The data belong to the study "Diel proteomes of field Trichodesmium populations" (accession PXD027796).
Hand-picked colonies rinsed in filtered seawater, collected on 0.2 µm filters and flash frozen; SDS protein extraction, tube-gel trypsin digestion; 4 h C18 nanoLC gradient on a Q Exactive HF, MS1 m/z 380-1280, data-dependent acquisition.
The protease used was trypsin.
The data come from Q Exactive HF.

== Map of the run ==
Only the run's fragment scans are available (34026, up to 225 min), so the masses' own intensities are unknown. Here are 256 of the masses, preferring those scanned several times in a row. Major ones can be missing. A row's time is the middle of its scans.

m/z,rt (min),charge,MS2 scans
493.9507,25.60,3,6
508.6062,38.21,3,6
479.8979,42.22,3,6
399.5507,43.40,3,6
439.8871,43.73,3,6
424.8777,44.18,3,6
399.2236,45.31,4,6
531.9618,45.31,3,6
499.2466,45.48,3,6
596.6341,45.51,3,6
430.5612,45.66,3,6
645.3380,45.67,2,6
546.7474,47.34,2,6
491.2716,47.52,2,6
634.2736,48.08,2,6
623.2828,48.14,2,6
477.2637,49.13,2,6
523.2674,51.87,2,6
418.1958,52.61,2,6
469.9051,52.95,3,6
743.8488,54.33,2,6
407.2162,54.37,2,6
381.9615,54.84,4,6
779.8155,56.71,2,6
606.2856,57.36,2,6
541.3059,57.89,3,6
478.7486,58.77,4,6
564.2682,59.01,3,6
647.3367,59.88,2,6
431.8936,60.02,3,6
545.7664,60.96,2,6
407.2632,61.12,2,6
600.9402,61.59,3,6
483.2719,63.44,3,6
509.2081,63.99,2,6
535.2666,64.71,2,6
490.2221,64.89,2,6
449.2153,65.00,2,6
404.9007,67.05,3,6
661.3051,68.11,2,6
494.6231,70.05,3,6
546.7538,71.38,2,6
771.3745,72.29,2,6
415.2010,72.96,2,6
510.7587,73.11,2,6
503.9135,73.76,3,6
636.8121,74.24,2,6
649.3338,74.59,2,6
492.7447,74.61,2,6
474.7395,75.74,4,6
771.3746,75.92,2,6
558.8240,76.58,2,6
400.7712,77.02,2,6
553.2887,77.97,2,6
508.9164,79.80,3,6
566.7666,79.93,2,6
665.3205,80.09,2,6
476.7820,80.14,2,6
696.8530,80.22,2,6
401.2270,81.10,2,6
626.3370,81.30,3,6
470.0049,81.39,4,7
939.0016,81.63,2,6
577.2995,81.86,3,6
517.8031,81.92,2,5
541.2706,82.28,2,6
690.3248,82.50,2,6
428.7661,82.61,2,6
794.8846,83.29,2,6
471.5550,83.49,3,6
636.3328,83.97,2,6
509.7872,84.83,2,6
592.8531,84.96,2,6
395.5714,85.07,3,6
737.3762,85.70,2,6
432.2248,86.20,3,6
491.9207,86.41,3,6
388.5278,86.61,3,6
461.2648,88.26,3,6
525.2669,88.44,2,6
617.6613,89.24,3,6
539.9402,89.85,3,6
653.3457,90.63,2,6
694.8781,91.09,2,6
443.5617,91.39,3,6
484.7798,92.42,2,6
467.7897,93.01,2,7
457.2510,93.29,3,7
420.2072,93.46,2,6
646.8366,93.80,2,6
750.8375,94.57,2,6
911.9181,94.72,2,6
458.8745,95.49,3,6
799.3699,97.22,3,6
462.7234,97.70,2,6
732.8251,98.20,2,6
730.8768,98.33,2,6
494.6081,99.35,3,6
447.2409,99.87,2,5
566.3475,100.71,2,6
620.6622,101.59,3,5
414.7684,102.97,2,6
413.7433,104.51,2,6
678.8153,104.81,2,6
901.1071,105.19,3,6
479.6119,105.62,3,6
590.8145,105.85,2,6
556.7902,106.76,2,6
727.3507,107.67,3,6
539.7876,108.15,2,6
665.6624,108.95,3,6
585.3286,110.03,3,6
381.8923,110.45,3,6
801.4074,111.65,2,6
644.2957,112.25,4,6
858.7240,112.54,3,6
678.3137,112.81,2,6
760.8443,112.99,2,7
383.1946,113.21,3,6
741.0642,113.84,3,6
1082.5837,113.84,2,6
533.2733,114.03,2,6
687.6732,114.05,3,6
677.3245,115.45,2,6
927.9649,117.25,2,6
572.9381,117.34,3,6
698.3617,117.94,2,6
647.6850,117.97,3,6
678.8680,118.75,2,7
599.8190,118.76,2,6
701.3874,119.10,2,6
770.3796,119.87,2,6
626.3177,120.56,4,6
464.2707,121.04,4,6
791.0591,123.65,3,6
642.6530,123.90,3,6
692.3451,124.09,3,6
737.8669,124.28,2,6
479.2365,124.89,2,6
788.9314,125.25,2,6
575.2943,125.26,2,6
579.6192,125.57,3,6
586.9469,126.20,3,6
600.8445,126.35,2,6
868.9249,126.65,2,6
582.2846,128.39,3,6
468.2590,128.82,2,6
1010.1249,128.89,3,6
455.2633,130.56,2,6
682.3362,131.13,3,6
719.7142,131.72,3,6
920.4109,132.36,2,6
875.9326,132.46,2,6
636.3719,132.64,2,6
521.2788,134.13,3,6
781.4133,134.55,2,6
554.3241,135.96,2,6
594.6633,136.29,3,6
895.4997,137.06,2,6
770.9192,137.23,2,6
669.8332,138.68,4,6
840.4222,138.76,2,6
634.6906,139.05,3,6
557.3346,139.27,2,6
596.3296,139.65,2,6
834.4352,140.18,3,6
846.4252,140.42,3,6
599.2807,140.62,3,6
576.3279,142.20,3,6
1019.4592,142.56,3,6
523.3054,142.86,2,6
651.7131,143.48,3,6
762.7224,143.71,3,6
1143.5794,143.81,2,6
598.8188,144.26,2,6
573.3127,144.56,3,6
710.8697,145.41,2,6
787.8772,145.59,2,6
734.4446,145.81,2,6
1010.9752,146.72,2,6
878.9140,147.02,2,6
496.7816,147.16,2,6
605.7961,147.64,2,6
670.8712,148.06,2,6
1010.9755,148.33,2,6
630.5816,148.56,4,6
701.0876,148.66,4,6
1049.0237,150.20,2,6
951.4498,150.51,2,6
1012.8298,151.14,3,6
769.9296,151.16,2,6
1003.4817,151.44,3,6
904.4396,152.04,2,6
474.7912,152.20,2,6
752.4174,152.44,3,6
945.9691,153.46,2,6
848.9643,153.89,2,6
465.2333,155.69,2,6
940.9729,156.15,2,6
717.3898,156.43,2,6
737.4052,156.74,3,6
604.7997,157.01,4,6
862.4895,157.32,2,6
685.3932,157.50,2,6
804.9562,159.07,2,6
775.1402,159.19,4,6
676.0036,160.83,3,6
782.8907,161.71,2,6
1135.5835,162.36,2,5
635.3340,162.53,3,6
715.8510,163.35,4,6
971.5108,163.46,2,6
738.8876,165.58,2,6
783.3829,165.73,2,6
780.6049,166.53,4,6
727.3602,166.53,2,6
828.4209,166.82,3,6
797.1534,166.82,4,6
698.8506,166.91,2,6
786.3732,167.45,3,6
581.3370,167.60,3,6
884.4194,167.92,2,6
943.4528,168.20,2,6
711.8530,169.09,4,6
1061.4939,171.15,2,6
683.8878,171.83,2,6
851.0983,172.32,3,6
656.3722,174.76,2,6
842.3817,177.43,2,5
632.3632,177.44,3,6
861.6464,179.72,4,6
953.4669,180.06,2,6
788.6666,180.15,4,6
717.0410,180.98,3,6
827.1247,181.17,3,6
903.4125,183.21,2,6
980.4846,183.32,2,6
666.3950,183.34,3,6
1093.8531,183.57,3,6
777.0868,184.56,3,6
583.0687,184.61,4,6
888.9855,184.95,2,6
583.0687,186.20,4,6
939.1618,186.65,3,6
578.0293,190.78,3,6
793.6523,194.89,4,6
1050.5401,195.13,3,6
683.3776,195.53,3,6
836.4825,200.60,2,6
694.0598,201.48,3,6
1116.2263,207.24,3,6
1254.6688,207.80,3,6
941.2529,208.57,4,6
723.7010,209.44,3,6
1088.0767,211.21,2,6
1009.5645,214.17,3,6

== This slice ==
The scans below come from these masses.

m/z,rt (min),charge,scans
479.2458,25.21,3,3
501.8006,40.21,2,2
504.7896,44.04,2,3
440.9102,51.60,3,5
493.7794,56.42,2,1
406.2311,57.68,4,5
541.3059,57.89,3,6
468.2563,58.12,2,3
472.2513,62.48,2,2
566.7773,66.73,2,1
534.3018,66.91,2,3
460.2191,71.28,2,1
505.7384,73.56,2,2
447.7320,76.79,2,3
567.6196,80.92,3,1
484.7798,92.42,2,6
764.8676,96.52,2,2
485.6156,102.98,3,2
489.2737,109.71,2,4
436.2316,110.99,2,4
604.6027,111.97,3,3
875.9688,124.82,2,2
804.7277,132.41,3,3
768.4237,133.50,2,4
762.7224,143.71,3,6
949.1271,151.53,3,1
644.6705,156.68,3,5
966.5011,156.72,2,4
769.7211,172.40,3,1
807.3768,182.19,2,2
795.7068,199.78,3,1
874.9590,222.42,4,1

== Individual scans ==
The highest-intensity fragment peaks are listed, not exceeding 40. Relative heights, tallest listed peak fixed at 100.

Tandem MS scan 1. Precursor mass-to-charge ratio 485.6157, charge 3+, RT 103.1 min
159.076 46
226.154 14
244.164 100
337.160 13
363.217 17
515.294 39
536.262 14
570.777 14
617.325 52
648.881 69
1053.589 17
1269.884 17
Annotation: b2 159.076, y2-H2O 226.154, y2 244.164, b7++ 363.217, b5 515.294, y6 617.325, y12++ 648.881
Proposed peptide: SASVR(+14.02)IPLTGTNPK
P(correct): 0.40
Runners-up: none close

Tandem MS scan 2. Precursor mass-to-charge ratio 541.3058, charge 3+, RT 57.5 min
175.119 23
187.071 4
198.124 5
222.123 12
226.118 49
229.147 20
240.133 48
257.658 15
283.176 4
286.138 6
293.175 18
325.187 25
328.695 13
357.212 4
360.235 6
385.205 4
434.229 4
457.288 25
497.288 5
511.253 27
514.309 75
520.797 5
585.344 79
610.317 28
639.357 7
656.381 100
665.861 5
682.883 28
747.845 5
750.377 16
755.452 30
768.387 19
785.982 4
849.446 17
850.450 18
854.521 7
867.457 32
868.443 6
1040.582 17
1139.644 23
Annotation: y1 175.119, int GE 187.071, int PQ-CO 198.124, int PQ 226.118, y4++ 229.147, y5++ 257.658, int PGK 283.176, int VGE 286.138, y6++ 293.175, b6-H2O++ 325.187, y7++ 328.695, y3 360.235, b8++ 434.229, y4 457.288, y5-NH3 497.288, int PQVGE 511.253, y5 514.309, y6 585.344, y7-NH3 639.357, y7 656.381, y8 755.452, b8-H2O 849.446, b8-H2O isotope 850.450, b8 867.457
Proposed peptide: E(+14.02)K(+14.02)PQVGEAVAAGPGKR
P(correct): 0.35
Runners-up: none close

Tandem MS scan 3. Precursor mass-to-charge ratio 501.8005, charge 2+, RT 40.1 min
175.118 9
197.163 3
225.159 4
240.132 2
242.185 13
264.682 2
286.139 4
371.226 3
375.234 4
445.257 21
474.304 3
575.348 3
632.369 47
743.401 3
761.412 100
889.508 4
Annotation: y1 175.118, b2-NH3 225.159, b2 242.185, b3 371.226, y3 375.234, y8++ 445.257, y5 575.348, y6 632.369, y7-H2O 743.401, y7 761.412, y8 889.508
Proposed peptide: IKEGSISIR
P(correct): 0.50
Runners-up: KIEGSISIR - 0.25; IKELDTKR - 0.10

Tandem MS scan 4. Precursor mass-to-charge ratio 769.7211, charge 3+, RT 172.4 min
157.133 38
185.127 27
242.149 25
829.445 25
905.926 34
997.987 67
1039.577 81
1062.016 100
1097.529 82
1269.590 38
Annotation: a2 157.133, b2 185.127, b3 242.149, y7 829.445, y15++ 905.926, y17++ 997.987, y9 1039.577, y19++ 1062.016, y20++ 1097.529
Proposed peptide: IAGAALDVYENEPLEVESPLR + a sodium ion in place of a proton (+21.982 Da) (site open)
P(correct): 0.40
Runners-up: none close

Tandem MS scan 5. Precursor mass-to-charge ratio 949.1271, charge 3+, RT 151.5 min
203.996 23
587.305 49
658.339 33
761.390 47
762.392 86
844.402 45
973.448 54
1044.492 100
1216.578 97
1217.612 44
Annotation: -
Proposed peptide: unknown

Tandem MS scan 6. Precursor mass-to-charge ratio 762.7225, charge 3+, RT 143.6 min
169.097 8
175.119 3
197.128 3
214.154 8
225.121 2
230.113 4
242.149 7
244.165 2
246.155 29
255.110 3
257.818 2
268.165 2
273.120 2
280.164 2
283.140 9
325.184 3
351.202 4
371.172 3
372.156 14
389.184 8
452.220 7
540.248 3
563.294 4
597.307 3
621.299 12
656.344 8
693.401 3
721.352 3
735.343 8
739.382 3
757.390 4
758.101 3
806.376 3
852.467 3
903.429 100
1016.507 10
Annotation: int PA 169.097, y1 175.119, a2 214.154, b2-NH3 225.121, int TQ 230.113, b2 242.149, y2 246.155, int GNT-H2O 255.110, int PAV 268.165, int GNT 273.120, int PAN 283.140, b3-CH4SO 325.184, b3-H2O 371.172, b3-NH3 372.156, b3 389.184, y8++ 452.220, b5-NH3 540.248, y5 621.299, b6 656.344, y6 735.343, b7-H2O 739.382, b7 757.390, y7 806.376, b8-H2O 852.467, y8 903.429, y9 1016.507
Proposed peptide: QLM(+15.99)PAVTIGNTQIPANPYDAR
P(correct): 0.99
Runners-up: none close

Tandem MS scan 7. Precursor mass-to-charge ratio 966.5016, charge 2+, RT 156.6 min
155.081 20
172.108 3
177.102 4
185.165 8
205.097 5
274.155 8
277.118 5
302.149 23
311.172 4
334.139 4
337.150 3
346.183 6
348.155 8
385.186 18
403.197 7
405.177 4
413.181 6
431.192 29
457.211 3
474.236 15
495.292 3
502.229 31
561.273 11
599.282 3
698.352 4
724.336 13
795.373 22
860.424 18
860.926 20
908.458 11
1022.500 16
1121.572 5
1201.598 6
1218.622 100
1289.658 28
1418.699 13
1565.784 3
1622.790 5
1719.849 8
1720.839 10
Annotation: int PG 155.081, int GF-CO 177.102, a2 185.165, int GF 205.097, int FE 277.118, int PGF 302.149, int PVN 311.172, int GFE 334.139, y3 346.183, int FEA 348.155, int GFEA 405.177, int PGFE 431.192, y4-NH3 457.211, y4 474.236, int PVNLA 495.292, int PGFEA 502.229, y5 561.273, int PGFEAP 599.282, y6 724.336, y7 795.373, y16++ 860.424, y16++ isotope 860.926, y8 908.458, y9 1022.500, y10 1121.572, y11-NH3 1201.598, y11 1218.622, y12 1289.658, y13 1418.699, y15 1622.790, y16 1719.849, y16 isotope 1720.839
Proposed peptide: LVPGFEAPVNLAYSQGNR
P(correct): 0.99
Runners-up: none close

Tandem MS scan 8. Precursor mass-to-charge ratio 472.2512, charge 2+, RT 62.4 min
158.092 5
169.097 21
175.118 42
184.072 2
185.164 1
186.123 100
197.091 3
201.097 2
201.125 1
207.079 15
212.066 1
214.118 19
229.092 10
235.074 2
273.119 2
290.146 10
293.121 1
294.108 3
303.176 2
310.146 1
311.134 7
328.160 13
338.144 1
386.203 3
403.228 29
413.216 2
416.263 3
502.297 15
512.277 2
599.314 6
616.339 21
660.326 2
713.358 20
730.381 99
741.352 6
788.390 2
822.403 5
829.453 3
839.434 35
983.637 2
Annotation: y1-NH3 158.092, y1 175.118, a2 186.123, b2-NH3 197.091, int NN-CO 201.097, b2 214.118, int NN 229.092, y2-NH3 273.119, y2 290.146, b3-H2O 310.146, b3-NH3 311.134, b3 328.160, y3-NH3 386.203, y3 403.228, y4 502.297, y5-NH3 599.314, y5 616.339, y6-NH3 713.358, y6 730.381, y7 829.453
Proposed peptide: NVNNVLDR
P(correct): 0.99
Runners-up: none close

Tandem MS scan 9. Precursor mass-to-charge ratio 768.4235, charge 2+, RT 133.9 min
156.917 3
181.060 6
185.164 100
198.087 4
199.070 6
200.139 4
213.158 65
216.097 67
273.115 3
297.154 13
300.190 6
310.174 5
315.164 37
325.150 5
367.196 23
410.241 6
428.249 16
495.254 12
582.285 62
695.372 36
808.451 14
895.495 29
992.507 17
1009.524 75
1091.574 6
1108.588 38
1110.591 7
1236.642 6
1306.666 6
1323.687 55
Annotation: int SQ-H2O 198.087, int SQ 216.097, int NSL-H2O 297.154, b3 300.190, y2 310.174, int NSL 315.164, y3 367.196, b4-H2O 410.241, b4 428.249, y4 495.254, y5 582.285, y6 695.372, y7 808.451, y9-NH3 992.507, y9 1009.524, y10-NH3 1091.574, y10 1108.588, y11 1236.642
Proposed peptide: VVTQVNSLLSQGYK
P(correct): 0.99
Runners-up: none close

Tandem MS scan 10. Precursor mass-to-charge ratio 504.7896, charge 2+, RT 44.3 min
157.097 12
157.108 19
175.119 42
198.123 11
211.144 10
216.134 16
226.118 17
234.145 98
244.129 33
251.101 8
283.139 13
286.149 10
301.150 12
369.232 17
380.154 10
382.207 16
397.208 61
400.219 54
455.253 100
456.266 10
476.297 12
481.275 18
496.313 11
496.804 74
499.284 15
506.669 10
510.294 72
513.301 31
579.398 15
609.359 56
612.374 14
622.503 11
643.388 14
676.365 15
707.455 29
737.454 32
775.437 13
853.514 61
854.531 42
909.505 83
Annotation: b2 157.097, y2-H2O 216.134, y2 234.145, a3 244.129, int YS 251.101, int GDK 301.150, y6++ 369.232, b4-H2O 382.207, y3 397.208, b4 400.219, y8++ 455.253, b5-H2O 481.275, b5 499.284, y4 510.294, y5 609.359, b6 612.374, y6 737.454, b7 775.437, y8 909.505
Proposed peptide: VGDKVLYSK
P(correct): 0.99
Runners-up: none close

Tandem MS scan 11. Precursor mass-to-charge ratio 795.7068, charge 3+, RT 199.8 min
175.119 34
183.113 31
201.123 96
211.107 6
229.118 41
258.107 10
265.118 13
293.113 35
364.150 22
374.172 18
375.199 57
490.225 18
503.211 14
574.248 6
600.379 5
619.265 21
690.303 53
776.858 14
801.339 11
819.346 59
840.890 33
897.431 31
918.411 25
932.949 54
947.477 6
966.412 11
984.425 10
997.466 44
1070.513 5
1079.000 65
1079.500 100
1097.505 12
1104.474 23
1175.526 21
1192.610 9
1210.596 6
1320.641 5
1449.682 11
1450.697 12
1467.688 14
Annotation: y1 175.119, a2 201.123, b2-H2O 211.107, b2 229.118, int AGE 258.107, int E(+21.98)L 265.118, int YE 293.113, int YEA 364.150, b3-H2O 374.172, y3 375.199, y4 490.225, b4-H2O 503.211, b5-H2O 574.248, y5 619.265, y6 690.303, y14++ 776.858, y7-H2O 801.339, y7 819.346, y15++ 840.890, y16++ 897.431, y8 918.411, y17++ 932.949, b8-H2O 966.412, b8 984.425, y18++ 997.466, y19++ 1079.000, b9-H2O 1079.500, b9 1097.505, y10 1104.474, y11 1175.526, b10 1210.596, b12-H2O 1320.641, b13-H2O 1449.682, b13-H2O isotope 1450.697, b13 1467.688
Proposed peptide: EVYEALQELLAGEVEAEDAER with a sodium ion in place of a proton (+21.982 Da) (unlocalised)
P(correct): 0.90
Runners-up: none close

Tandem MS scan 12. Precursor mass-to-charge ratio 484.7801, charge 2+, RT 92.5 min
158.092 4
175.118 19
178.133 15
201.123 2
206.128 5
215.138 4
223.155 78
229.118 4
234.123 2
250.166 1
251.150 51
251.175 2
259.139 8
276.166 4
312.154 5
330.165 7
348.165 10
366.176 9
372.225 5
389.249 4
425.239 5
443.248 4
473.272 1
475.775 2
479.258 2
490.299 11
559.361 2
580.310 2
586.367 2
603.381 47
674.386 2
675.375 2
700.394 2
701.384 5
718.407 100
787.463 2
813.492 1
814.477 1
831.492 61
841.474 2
Annotation: y1-NH3 158.092, y1 175.118, int LD-CO 201.123, int LT 215.138, a2 223.155, int LD 229.118, b2 251.150, y2-NH3 259.139, y2 276.166, int DLT-H2O 312.154, int DLT 330.165, b3-H2O 348.165, b3 366.176, y3-NH3 372.225, y3 389.249, int LDLT 443.248, y4-NH3 473.272, precursor-H2O++ 475.775, b4 479.258, y4 490.299, b5 580.310, y5 603.381, b6-H2O 675.375, y6-H2O 700.394, y6-NH3 701.384, y6 718.407, y7 831.492
Proposed peptide: HLDLTLTR
P(correct): 0.99
Runners-up: none close

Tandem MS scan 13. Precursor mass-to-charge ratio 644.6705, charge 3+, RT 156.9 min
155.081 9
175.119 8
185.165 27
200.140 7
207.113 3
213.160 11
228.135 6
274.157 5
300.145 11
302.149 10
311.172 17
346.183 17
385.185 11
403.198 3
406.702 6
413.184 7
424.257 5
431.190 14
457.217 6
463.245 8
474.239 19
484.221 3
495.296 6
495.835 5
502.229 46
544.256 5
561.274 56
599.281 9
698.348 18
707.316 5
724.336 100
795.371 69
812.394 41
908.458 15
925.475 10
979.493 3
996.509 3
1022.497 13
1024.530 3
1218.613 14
Same neutral mass as scan 7, at another charge and at about the same time. Recurring here: scan 7's y3, y4, y5, y6, y7, y8, y9 and y11.
Annotation: int PG 155.081, y1 175.119, a2 185.165, int NL-CO 200.140, b2 213.160, int NL 228.135, int PGF 302.149, int PVN 311.172, y3 346.183, int PVNL 424.257, int PGFE 431.190, y4-NH3 457.217, y4 474.239, int PGFEA 502.229, y5 561.274, int PGFEAP 599.281, y6-NH3 707.316, y6 724.336, y7 795.371, y8 908.458, y9 1022.497, b10 1024.530, y11 1218.613
Proposed peptide: LVPGFEAPVNLAYSQGNR
P(correct): 0.99
Runners-up: none close

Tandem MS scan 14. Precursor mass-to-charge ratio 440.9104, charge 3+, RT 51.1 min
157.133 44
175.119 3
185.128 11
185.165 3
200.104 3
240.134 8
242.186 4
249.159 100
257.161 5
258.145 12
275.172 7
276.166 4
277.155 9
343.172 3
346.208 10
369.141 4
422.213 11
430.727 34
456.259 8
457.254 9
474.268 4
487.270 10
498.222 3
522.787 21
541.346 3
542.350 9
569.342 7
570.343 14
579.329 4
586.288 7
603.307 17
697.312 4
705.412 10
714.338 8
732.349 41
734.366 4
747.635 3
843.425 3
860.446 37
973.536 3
Annotation: int IA-CO 157.133, int IA 185.128, int QA 200.104, int IK 242.186, a2 249.159, y2-H2O 257.161, y2-NH3 258.145, y2 275.172, b2 277.155, y3 346.208, y7-NH3++ 422.213, y7++ 430.727, y4-H2O 456.259, y4 474.268, y8++ 487.270, y9++ 522.787, y10++ 579.329, y5-NH3 586.288, y5 603.307, y6-H2O 714.338, y6 732.349, y7-NH3 843.425, y7 860.446, y8 973.536
Proposed peptide: YIAIKEEQAQK
P(correct): 0.99
Runners-up: none close

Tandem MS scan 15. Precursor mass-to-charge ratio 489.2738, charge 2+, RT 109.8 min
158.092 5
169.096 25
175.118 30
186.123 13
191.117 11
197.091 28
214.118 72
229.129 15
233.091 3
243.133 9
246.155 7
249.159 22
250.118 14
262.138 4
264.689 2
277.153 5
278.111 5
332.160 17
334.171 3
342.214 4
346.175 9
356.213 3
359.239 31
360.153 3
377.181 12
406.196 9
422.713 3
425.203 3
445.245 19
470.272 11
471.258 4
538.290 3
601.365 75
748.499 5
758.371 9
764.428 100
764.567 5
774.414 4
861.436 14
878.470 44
Annotation: y1-NH3 158.092, y1 175.118, a2 186.123, b2-NH3 197.091, b2 214.118, y2-NH3 229.129, int IE 243.133, y2 246.155, int YI-CO 249.159, int NY-CO 250.118, int YI 277.153, int NY 278.111, y3-NH3 342.214, y3 359.239, b3-NH3 360.153, b3 377.181, int YIE 406.196, y4-H2O 470.272, y4-NH3 471.258, y5 601.365, y6 764.428, y7-NH3 861.436, y7 878.470
Proposed peptide: VNYIELAR
P(correct): 0.99
Runners-up: none close

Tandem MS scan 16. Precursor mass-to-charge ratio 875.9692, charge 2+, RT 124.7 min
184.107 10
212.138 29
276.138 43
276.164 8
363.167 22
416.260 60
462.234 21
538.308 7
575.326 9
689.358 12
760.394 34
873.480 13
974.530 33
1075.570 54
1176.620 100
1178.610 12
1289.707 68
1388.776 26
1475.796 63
Annotation: b2-CH4SO 212.138, b2 276.138, b3 363.167, y4 416.260, b4 462.234, b5 575.326, y7 689.358, y8 760.394, y9 873.480, y10 974.530, y11 1075.570, y12 1176.620, y13 1289.707, y14 1388.776, y15 1475.796
Proposed peptide: M(+15.99)KSVLTTTIASADLGGR(+14.02)
P(correct): 0.65
Runners-up: M(+15.99)KSVLTTTIASAD(+14.02)LGGR - 0.20
Localization is not certain.

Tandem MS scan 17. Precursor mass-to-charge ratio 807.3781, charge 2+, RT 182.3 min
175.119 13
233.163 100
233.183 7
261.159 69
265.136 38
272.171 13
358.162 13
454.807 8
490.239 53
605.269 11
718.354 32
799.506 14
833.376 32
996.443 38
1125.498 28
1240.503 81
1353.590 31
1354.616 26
Annotation: -
Proposed peptide: none found

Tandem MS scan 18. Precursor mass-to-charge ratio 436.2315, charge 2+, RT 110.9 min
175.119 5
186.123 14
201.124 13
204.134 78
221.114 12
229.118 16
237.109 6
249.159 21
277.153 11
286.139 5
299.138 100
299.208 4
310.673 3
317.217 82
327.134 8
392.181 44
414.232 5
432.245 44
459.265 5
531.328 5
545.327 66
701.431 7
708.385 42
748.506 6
Annotation: y2-H2O 186.123, int LD-CO 201.124, y2 204.134, int LD 229.118, int YL-CO 249.159, int YL 277.153, int DLG 286.139, a2 299.138, y3-H2O 299.208, y3 317.217, b2 327.134, int YLD 392.181, y4-H2O 414.232, y4 432.245, y5 545.327, y6 708.385
Proposed peptide: YYLDLGK
P(correct): 0.99
Runners-up: none close

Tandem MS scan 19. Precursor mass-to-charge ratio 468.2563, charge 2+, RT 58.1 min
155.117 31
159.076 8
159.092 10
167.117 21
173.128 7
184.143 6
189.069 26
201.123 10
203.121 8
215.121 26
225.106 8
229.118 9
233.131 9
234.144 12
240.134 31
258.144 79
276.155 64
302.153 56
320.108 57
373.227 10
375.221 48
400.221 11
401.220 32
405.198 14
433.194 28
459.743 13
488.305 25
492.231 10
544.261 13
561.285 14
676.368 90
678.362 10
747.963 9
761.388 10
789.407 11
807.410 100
Annotation: -
Proposed peptide: no peptide assigned

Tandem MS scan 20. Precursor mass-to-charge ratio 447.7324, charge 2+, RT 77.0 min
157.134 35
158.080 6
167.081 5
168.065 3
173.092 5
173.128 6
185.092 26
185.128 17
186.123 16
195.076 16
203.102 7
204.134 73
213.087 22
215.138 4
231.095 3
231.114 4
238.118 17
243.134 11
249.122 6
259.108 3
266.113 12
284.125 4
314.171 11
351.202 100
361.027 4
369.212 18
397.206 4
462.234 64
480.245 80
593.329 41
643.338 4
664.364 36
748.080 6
Annotation: int AI-CO 157.134, int TA 173.092, int AI 185.128, y2-H2O 186.123, a2 203.102, y2 204.134, b2-H2O 213.087, int IE-CO 215.138, b2 231.095, int IE 243.134, b3-H2O 284.125, int AIE 314.171, y3 351.202, b4-H2O 397.206, y4-H2O 462.234, y4 480.245, y5 593.329, y6 664.364
Proposed peptide: ETAIEFGK
P(correct): 0.99
Runners-up: none close

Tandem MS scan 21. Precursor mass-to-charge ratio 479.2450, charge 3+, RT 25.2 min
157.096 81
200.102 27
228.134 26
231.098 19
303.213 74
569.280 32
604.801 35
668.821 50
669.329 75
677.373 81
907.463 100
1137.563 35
Annotation: b2 157.096, int GAA 200.102, b3 228.134, int TE 231.098, y2 303.213, y9++ 569.280, y10++ 604.801, y12++ 668.821, y5 677.373, y7 907.463
Proposed peptide: VGAATETEMKDRK
P(correct): 0.99
Runners-up: none close

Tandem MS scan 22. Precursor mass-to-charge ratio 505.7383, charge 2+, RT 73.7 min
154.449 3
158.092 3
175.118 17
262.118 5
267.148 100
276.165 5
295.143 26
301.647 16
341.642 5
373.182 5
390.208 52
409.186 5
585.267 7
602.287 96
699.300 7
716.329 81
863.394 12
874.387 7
Annotation: int FN 262.118, a2 267.148, y2 276.165, b2 295.143, y5++ 301.647, y3-NH3 373.182, y3 390.208, b3 409.186, y5 602.287, y6-NH3 699.300, y6 716.329, y7 863.394
Proposed peptide: FFNPDNSR(+14.02)
P(correct): 0.60
Runners-up: FFNPD(+14.02)NSR - 0.10
Localization is not certain.

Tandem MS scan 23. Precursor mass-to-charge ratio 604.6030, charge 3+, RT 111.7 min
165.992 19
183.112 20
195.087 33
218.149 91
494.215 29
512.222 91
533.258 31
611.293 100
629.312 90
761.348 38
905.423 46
Annotation: b2 195.087, y2 218.149, b5-H2O 512.222, y5 533.258, b6-H2O 611.293, b6 629.312, y9 905.423
Proposed peptide: HGFTSVMM(+15.99)DGSLEADAK
P(correct): 0.75
Runners-up: HGFTSVM(+15.99)MDGSLEADAK - 0.15
Localization is not certain.

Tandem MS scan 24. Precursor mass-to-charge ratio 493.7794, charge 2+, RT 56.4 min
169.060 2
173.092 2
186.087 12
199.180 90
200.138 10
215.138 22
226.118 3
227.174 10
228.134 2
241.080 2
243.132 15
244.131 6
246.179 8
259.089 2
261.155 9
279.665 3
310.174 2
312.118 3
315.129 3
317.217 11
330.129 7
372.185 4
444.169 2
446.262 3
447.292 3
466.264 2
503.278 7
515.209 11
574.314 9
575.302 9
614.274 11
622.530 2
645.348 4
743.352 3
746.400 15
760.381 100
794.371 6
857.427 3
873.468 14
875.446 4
Annotation: -
Proposed peptide: none found

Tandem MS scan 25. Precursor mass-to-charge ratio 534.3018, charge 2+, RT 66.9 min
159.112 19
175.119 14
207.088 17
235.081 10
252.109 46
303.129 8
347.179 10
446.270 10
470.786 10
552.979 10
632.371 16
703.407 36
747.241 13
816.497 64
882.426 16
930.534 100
Annotation: b2-NH3 235.081, b2 252.109, b3-H2O 347.179, y4 446.270, y6 632.371, y7 703.407, y8 816.497, y9 930.534
Proposed peptide: HNIASVAVSR(+14.02)
P(correct): 0.25
Runners-up: HNLASVAVSR(+14.02) - 0.25; HNLQISSIR - 0.10

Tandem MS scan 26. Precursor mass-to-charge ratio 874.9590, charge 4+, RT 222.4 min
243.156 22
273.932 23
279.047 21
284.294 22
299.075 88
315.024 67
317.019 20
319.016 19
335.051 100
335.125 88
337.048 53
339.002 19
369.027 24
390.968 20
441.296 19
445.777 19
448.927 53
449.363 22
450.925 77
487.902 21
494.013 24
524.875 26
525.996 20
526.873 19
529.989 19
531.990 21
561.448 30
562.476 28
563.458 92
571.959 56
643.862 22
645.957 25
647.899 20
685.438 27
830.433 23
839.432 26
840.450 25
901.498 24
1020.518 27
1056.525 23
Annotation: -
Proposed peptide: no confident match

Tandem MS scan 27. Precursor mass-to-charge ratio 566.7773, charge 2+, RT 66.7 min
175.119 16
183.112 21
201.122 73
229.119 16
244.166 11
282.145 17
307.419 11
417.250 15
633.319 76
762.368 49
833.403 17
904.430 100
Annotation: y1 175.119, a2 201.122, b2 229.119, b3-H2O 282.145, y3 417.250, y5 633.319, y6 762.368, y7 833.403, y8 904.430
Proposed peptide: EVAAESELER
P(correct): 0.99
Runners-up: none close

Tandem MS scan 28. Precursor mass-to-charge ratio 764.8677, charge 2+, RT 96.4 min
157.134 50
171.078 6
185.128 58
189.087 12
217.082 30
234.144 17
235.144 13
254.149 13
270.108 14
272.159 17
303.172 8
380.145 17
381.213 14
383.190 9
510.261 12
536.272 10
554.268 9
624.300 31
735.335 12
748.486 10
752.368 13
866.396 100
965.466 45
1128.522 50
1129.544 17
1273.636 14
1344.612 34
Annotation: a2 157.134, b2 185.128, int SE-CO 189.087, int SE 217.082, y2 234.144, b3-H2O 254.149, b3 272.159, int SEY 380.145, y3 381.213, b4-H2O 383.190, y4 510.261, y5 624.300, y6-NH3 735.335, y6 752.368, y7 866.396, y8 965.466, y9 1128.522, y11 1344.612
Proposed peptide: LASEYVNQNEFSK
P(correct): 0.99
Runners-up: none close

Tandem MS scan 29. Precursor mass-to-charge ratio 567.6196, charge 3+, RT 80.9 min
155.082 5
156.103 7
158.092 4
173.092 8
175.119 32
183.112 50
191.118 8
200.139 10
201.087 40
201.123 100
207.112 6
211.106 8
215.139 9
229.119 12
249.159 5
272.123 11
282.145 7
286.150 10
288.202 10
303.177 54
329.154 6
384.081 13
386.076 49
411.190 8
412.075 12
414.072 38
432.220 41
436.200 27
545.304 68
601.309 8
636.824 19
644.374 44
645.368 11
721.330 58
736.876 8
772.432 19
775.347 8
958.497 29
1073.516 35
Annotation: y1-NH3 158.092, int AE-CO 173.092, y1 175.119, int AK 200.139, int AE 201.087, a2 201.123, b2-H2O 211.106, b2 229.119, int AEA 272.123, b3-H2O 282.145, y2-NH3 286.150, y2 303.177, b4-H2O 411.190, y3 432.220, y4 545.304, y10++ 601.309, y11++ 636.824, y5 644.374, y13++ 736.876, y6 772.432, y8 958.497, y9 1073.516
Proposed peptide: EVAEAKDGEQVLEQR
P(correct): 0.99
Runners-up: none close

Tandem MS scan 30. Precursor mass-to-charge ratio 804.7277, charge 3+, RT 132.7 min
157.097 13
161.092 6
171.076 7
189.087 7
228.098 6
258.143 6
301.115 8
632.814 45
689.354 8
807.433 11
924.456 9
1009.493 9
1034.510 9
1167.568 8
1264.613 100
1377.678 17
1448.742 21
Annotation: int SLG 258.143, y12++ 632.814, y13++ 689.354, y12 1264.613, y13 1377.678, y14 1448.742
Proposed peptide: WDSLGEYLALACSLEDIGNKSK
P(correct): 0.60
Runners-up: none close

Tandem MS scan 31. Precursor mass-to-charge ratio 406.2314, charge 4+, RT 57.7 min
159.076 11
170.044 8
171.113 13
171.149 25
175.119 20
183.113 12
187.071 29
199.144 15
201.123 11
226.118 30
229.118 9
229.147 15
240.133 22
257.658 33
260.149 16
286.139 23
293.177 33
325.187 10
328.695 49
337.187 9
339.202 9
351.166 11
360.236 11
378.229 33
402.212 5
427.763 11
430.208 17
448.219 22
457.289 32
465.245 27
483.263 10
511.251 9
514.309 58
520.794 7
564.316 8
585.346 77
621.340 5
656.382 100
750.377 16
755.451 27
Annotation: int VA 171.113, y1 175.119, int PQ 226.118, y4++ 229.147, b4-H2O++ 240.133, y5++ 257.658, y6++ 293.177, int PQV 325.187, y7++ 328.695, y3 360.236, y4 457.289, b15+++ 483.263, y5 514.309, y6 585.346, y7 656.382
Proposed peptide: E(+14.02)KPQVGE(+14.02)VAAAGPGKR
P(correct): 0.25
Runners-up: EK(+14.02)PQVGE(+14.02)VAAAGPGKR - 0.05; E(+14.02)K(+14.02)PQVGEVAAAGPGKR - 0.05
Localization is not certain.

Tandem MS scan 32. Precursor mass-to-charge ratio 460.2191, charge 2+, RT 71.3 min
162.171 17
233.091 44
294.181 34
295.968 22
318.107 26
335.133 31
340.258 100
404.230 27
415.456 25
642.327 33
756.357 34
Annotation: y2 294.181, b3-NH3 318.107, b3 335.133, y3-H2O 404.230, y5 642.327, y6 756.357
Proposed peptide: YNGYQFK
P(correct): 0.90
Runners-up: none close

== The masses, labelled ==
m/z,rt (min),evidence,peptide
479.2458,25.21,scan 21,VGAATETEMKDRK
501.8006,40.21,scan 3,IKEGSISIR (uncertain)
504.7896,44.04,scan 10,VGDKVLYSK
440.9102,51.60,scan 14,YIAIKEEQAQK
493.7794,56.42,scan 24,unknown
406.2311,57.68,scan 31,E(+14.02)KPQVGE(+14.02)VAAAGPGKR (only a guess)
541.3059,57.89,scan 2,E(+14.02)K(+14.02)PQVGEAVAAGPGKR (only a guess)
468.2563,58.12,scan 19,unknown
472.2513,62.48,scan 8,NVNNVLDR
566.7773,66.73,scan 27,EVAAESELER
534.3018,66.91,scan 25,HNIASVAVSR(+14.02) (only a guess)
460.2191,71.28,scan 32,YNGYQFK
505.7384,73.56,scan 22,FFNPDNSR(+14.02) (uncertain)
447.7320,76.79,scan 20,ETAIEFGK
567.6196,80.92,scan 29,EVAEAKDGEQVLEQR
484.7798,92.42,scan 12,HLDLTLTR
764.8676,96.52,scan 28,LASEYVNQNEFSK
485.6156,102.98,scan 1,SASVR(+14.02)IPLTGTNPK (only a guess)
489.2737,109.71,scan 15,VNYIELAR
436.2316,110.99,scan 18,YYLDLGK
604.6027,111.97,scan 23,HGFTSVMM(+15.99)DGSLEADAK (site uncertain)
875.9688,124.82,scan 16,M(+15.99)KSVLTTTIASADLGGR(+14.02) (site uncertain)
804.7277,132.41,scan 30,WDSLGEYLALACSLEDIGNKSK (uncertain)
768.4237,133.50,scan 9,VVTQVNSLLSQGYK
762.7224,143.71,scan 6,QLM(+15.99)PAVTIGNTQIPANPYDAR
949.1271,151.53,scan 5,unknown
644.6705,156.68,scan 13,LVPGFEAPVNLAYSQGNR
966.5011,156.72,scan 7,LVPGFEAPVNLAYSQGNR
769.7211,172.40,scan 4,IAGAALDVYENEPLEVESPLR with a sodium ion in place of a proton (+21.982 Da) (unlocalised) (only a guess)
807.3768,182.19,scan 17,unknown
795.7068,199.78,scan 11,"EVYEALQELLAGEVEAEDAER, carrying a sodium ion in place of a proton (+21.982 Da) at an undetermined site"
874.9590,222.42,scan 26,unknown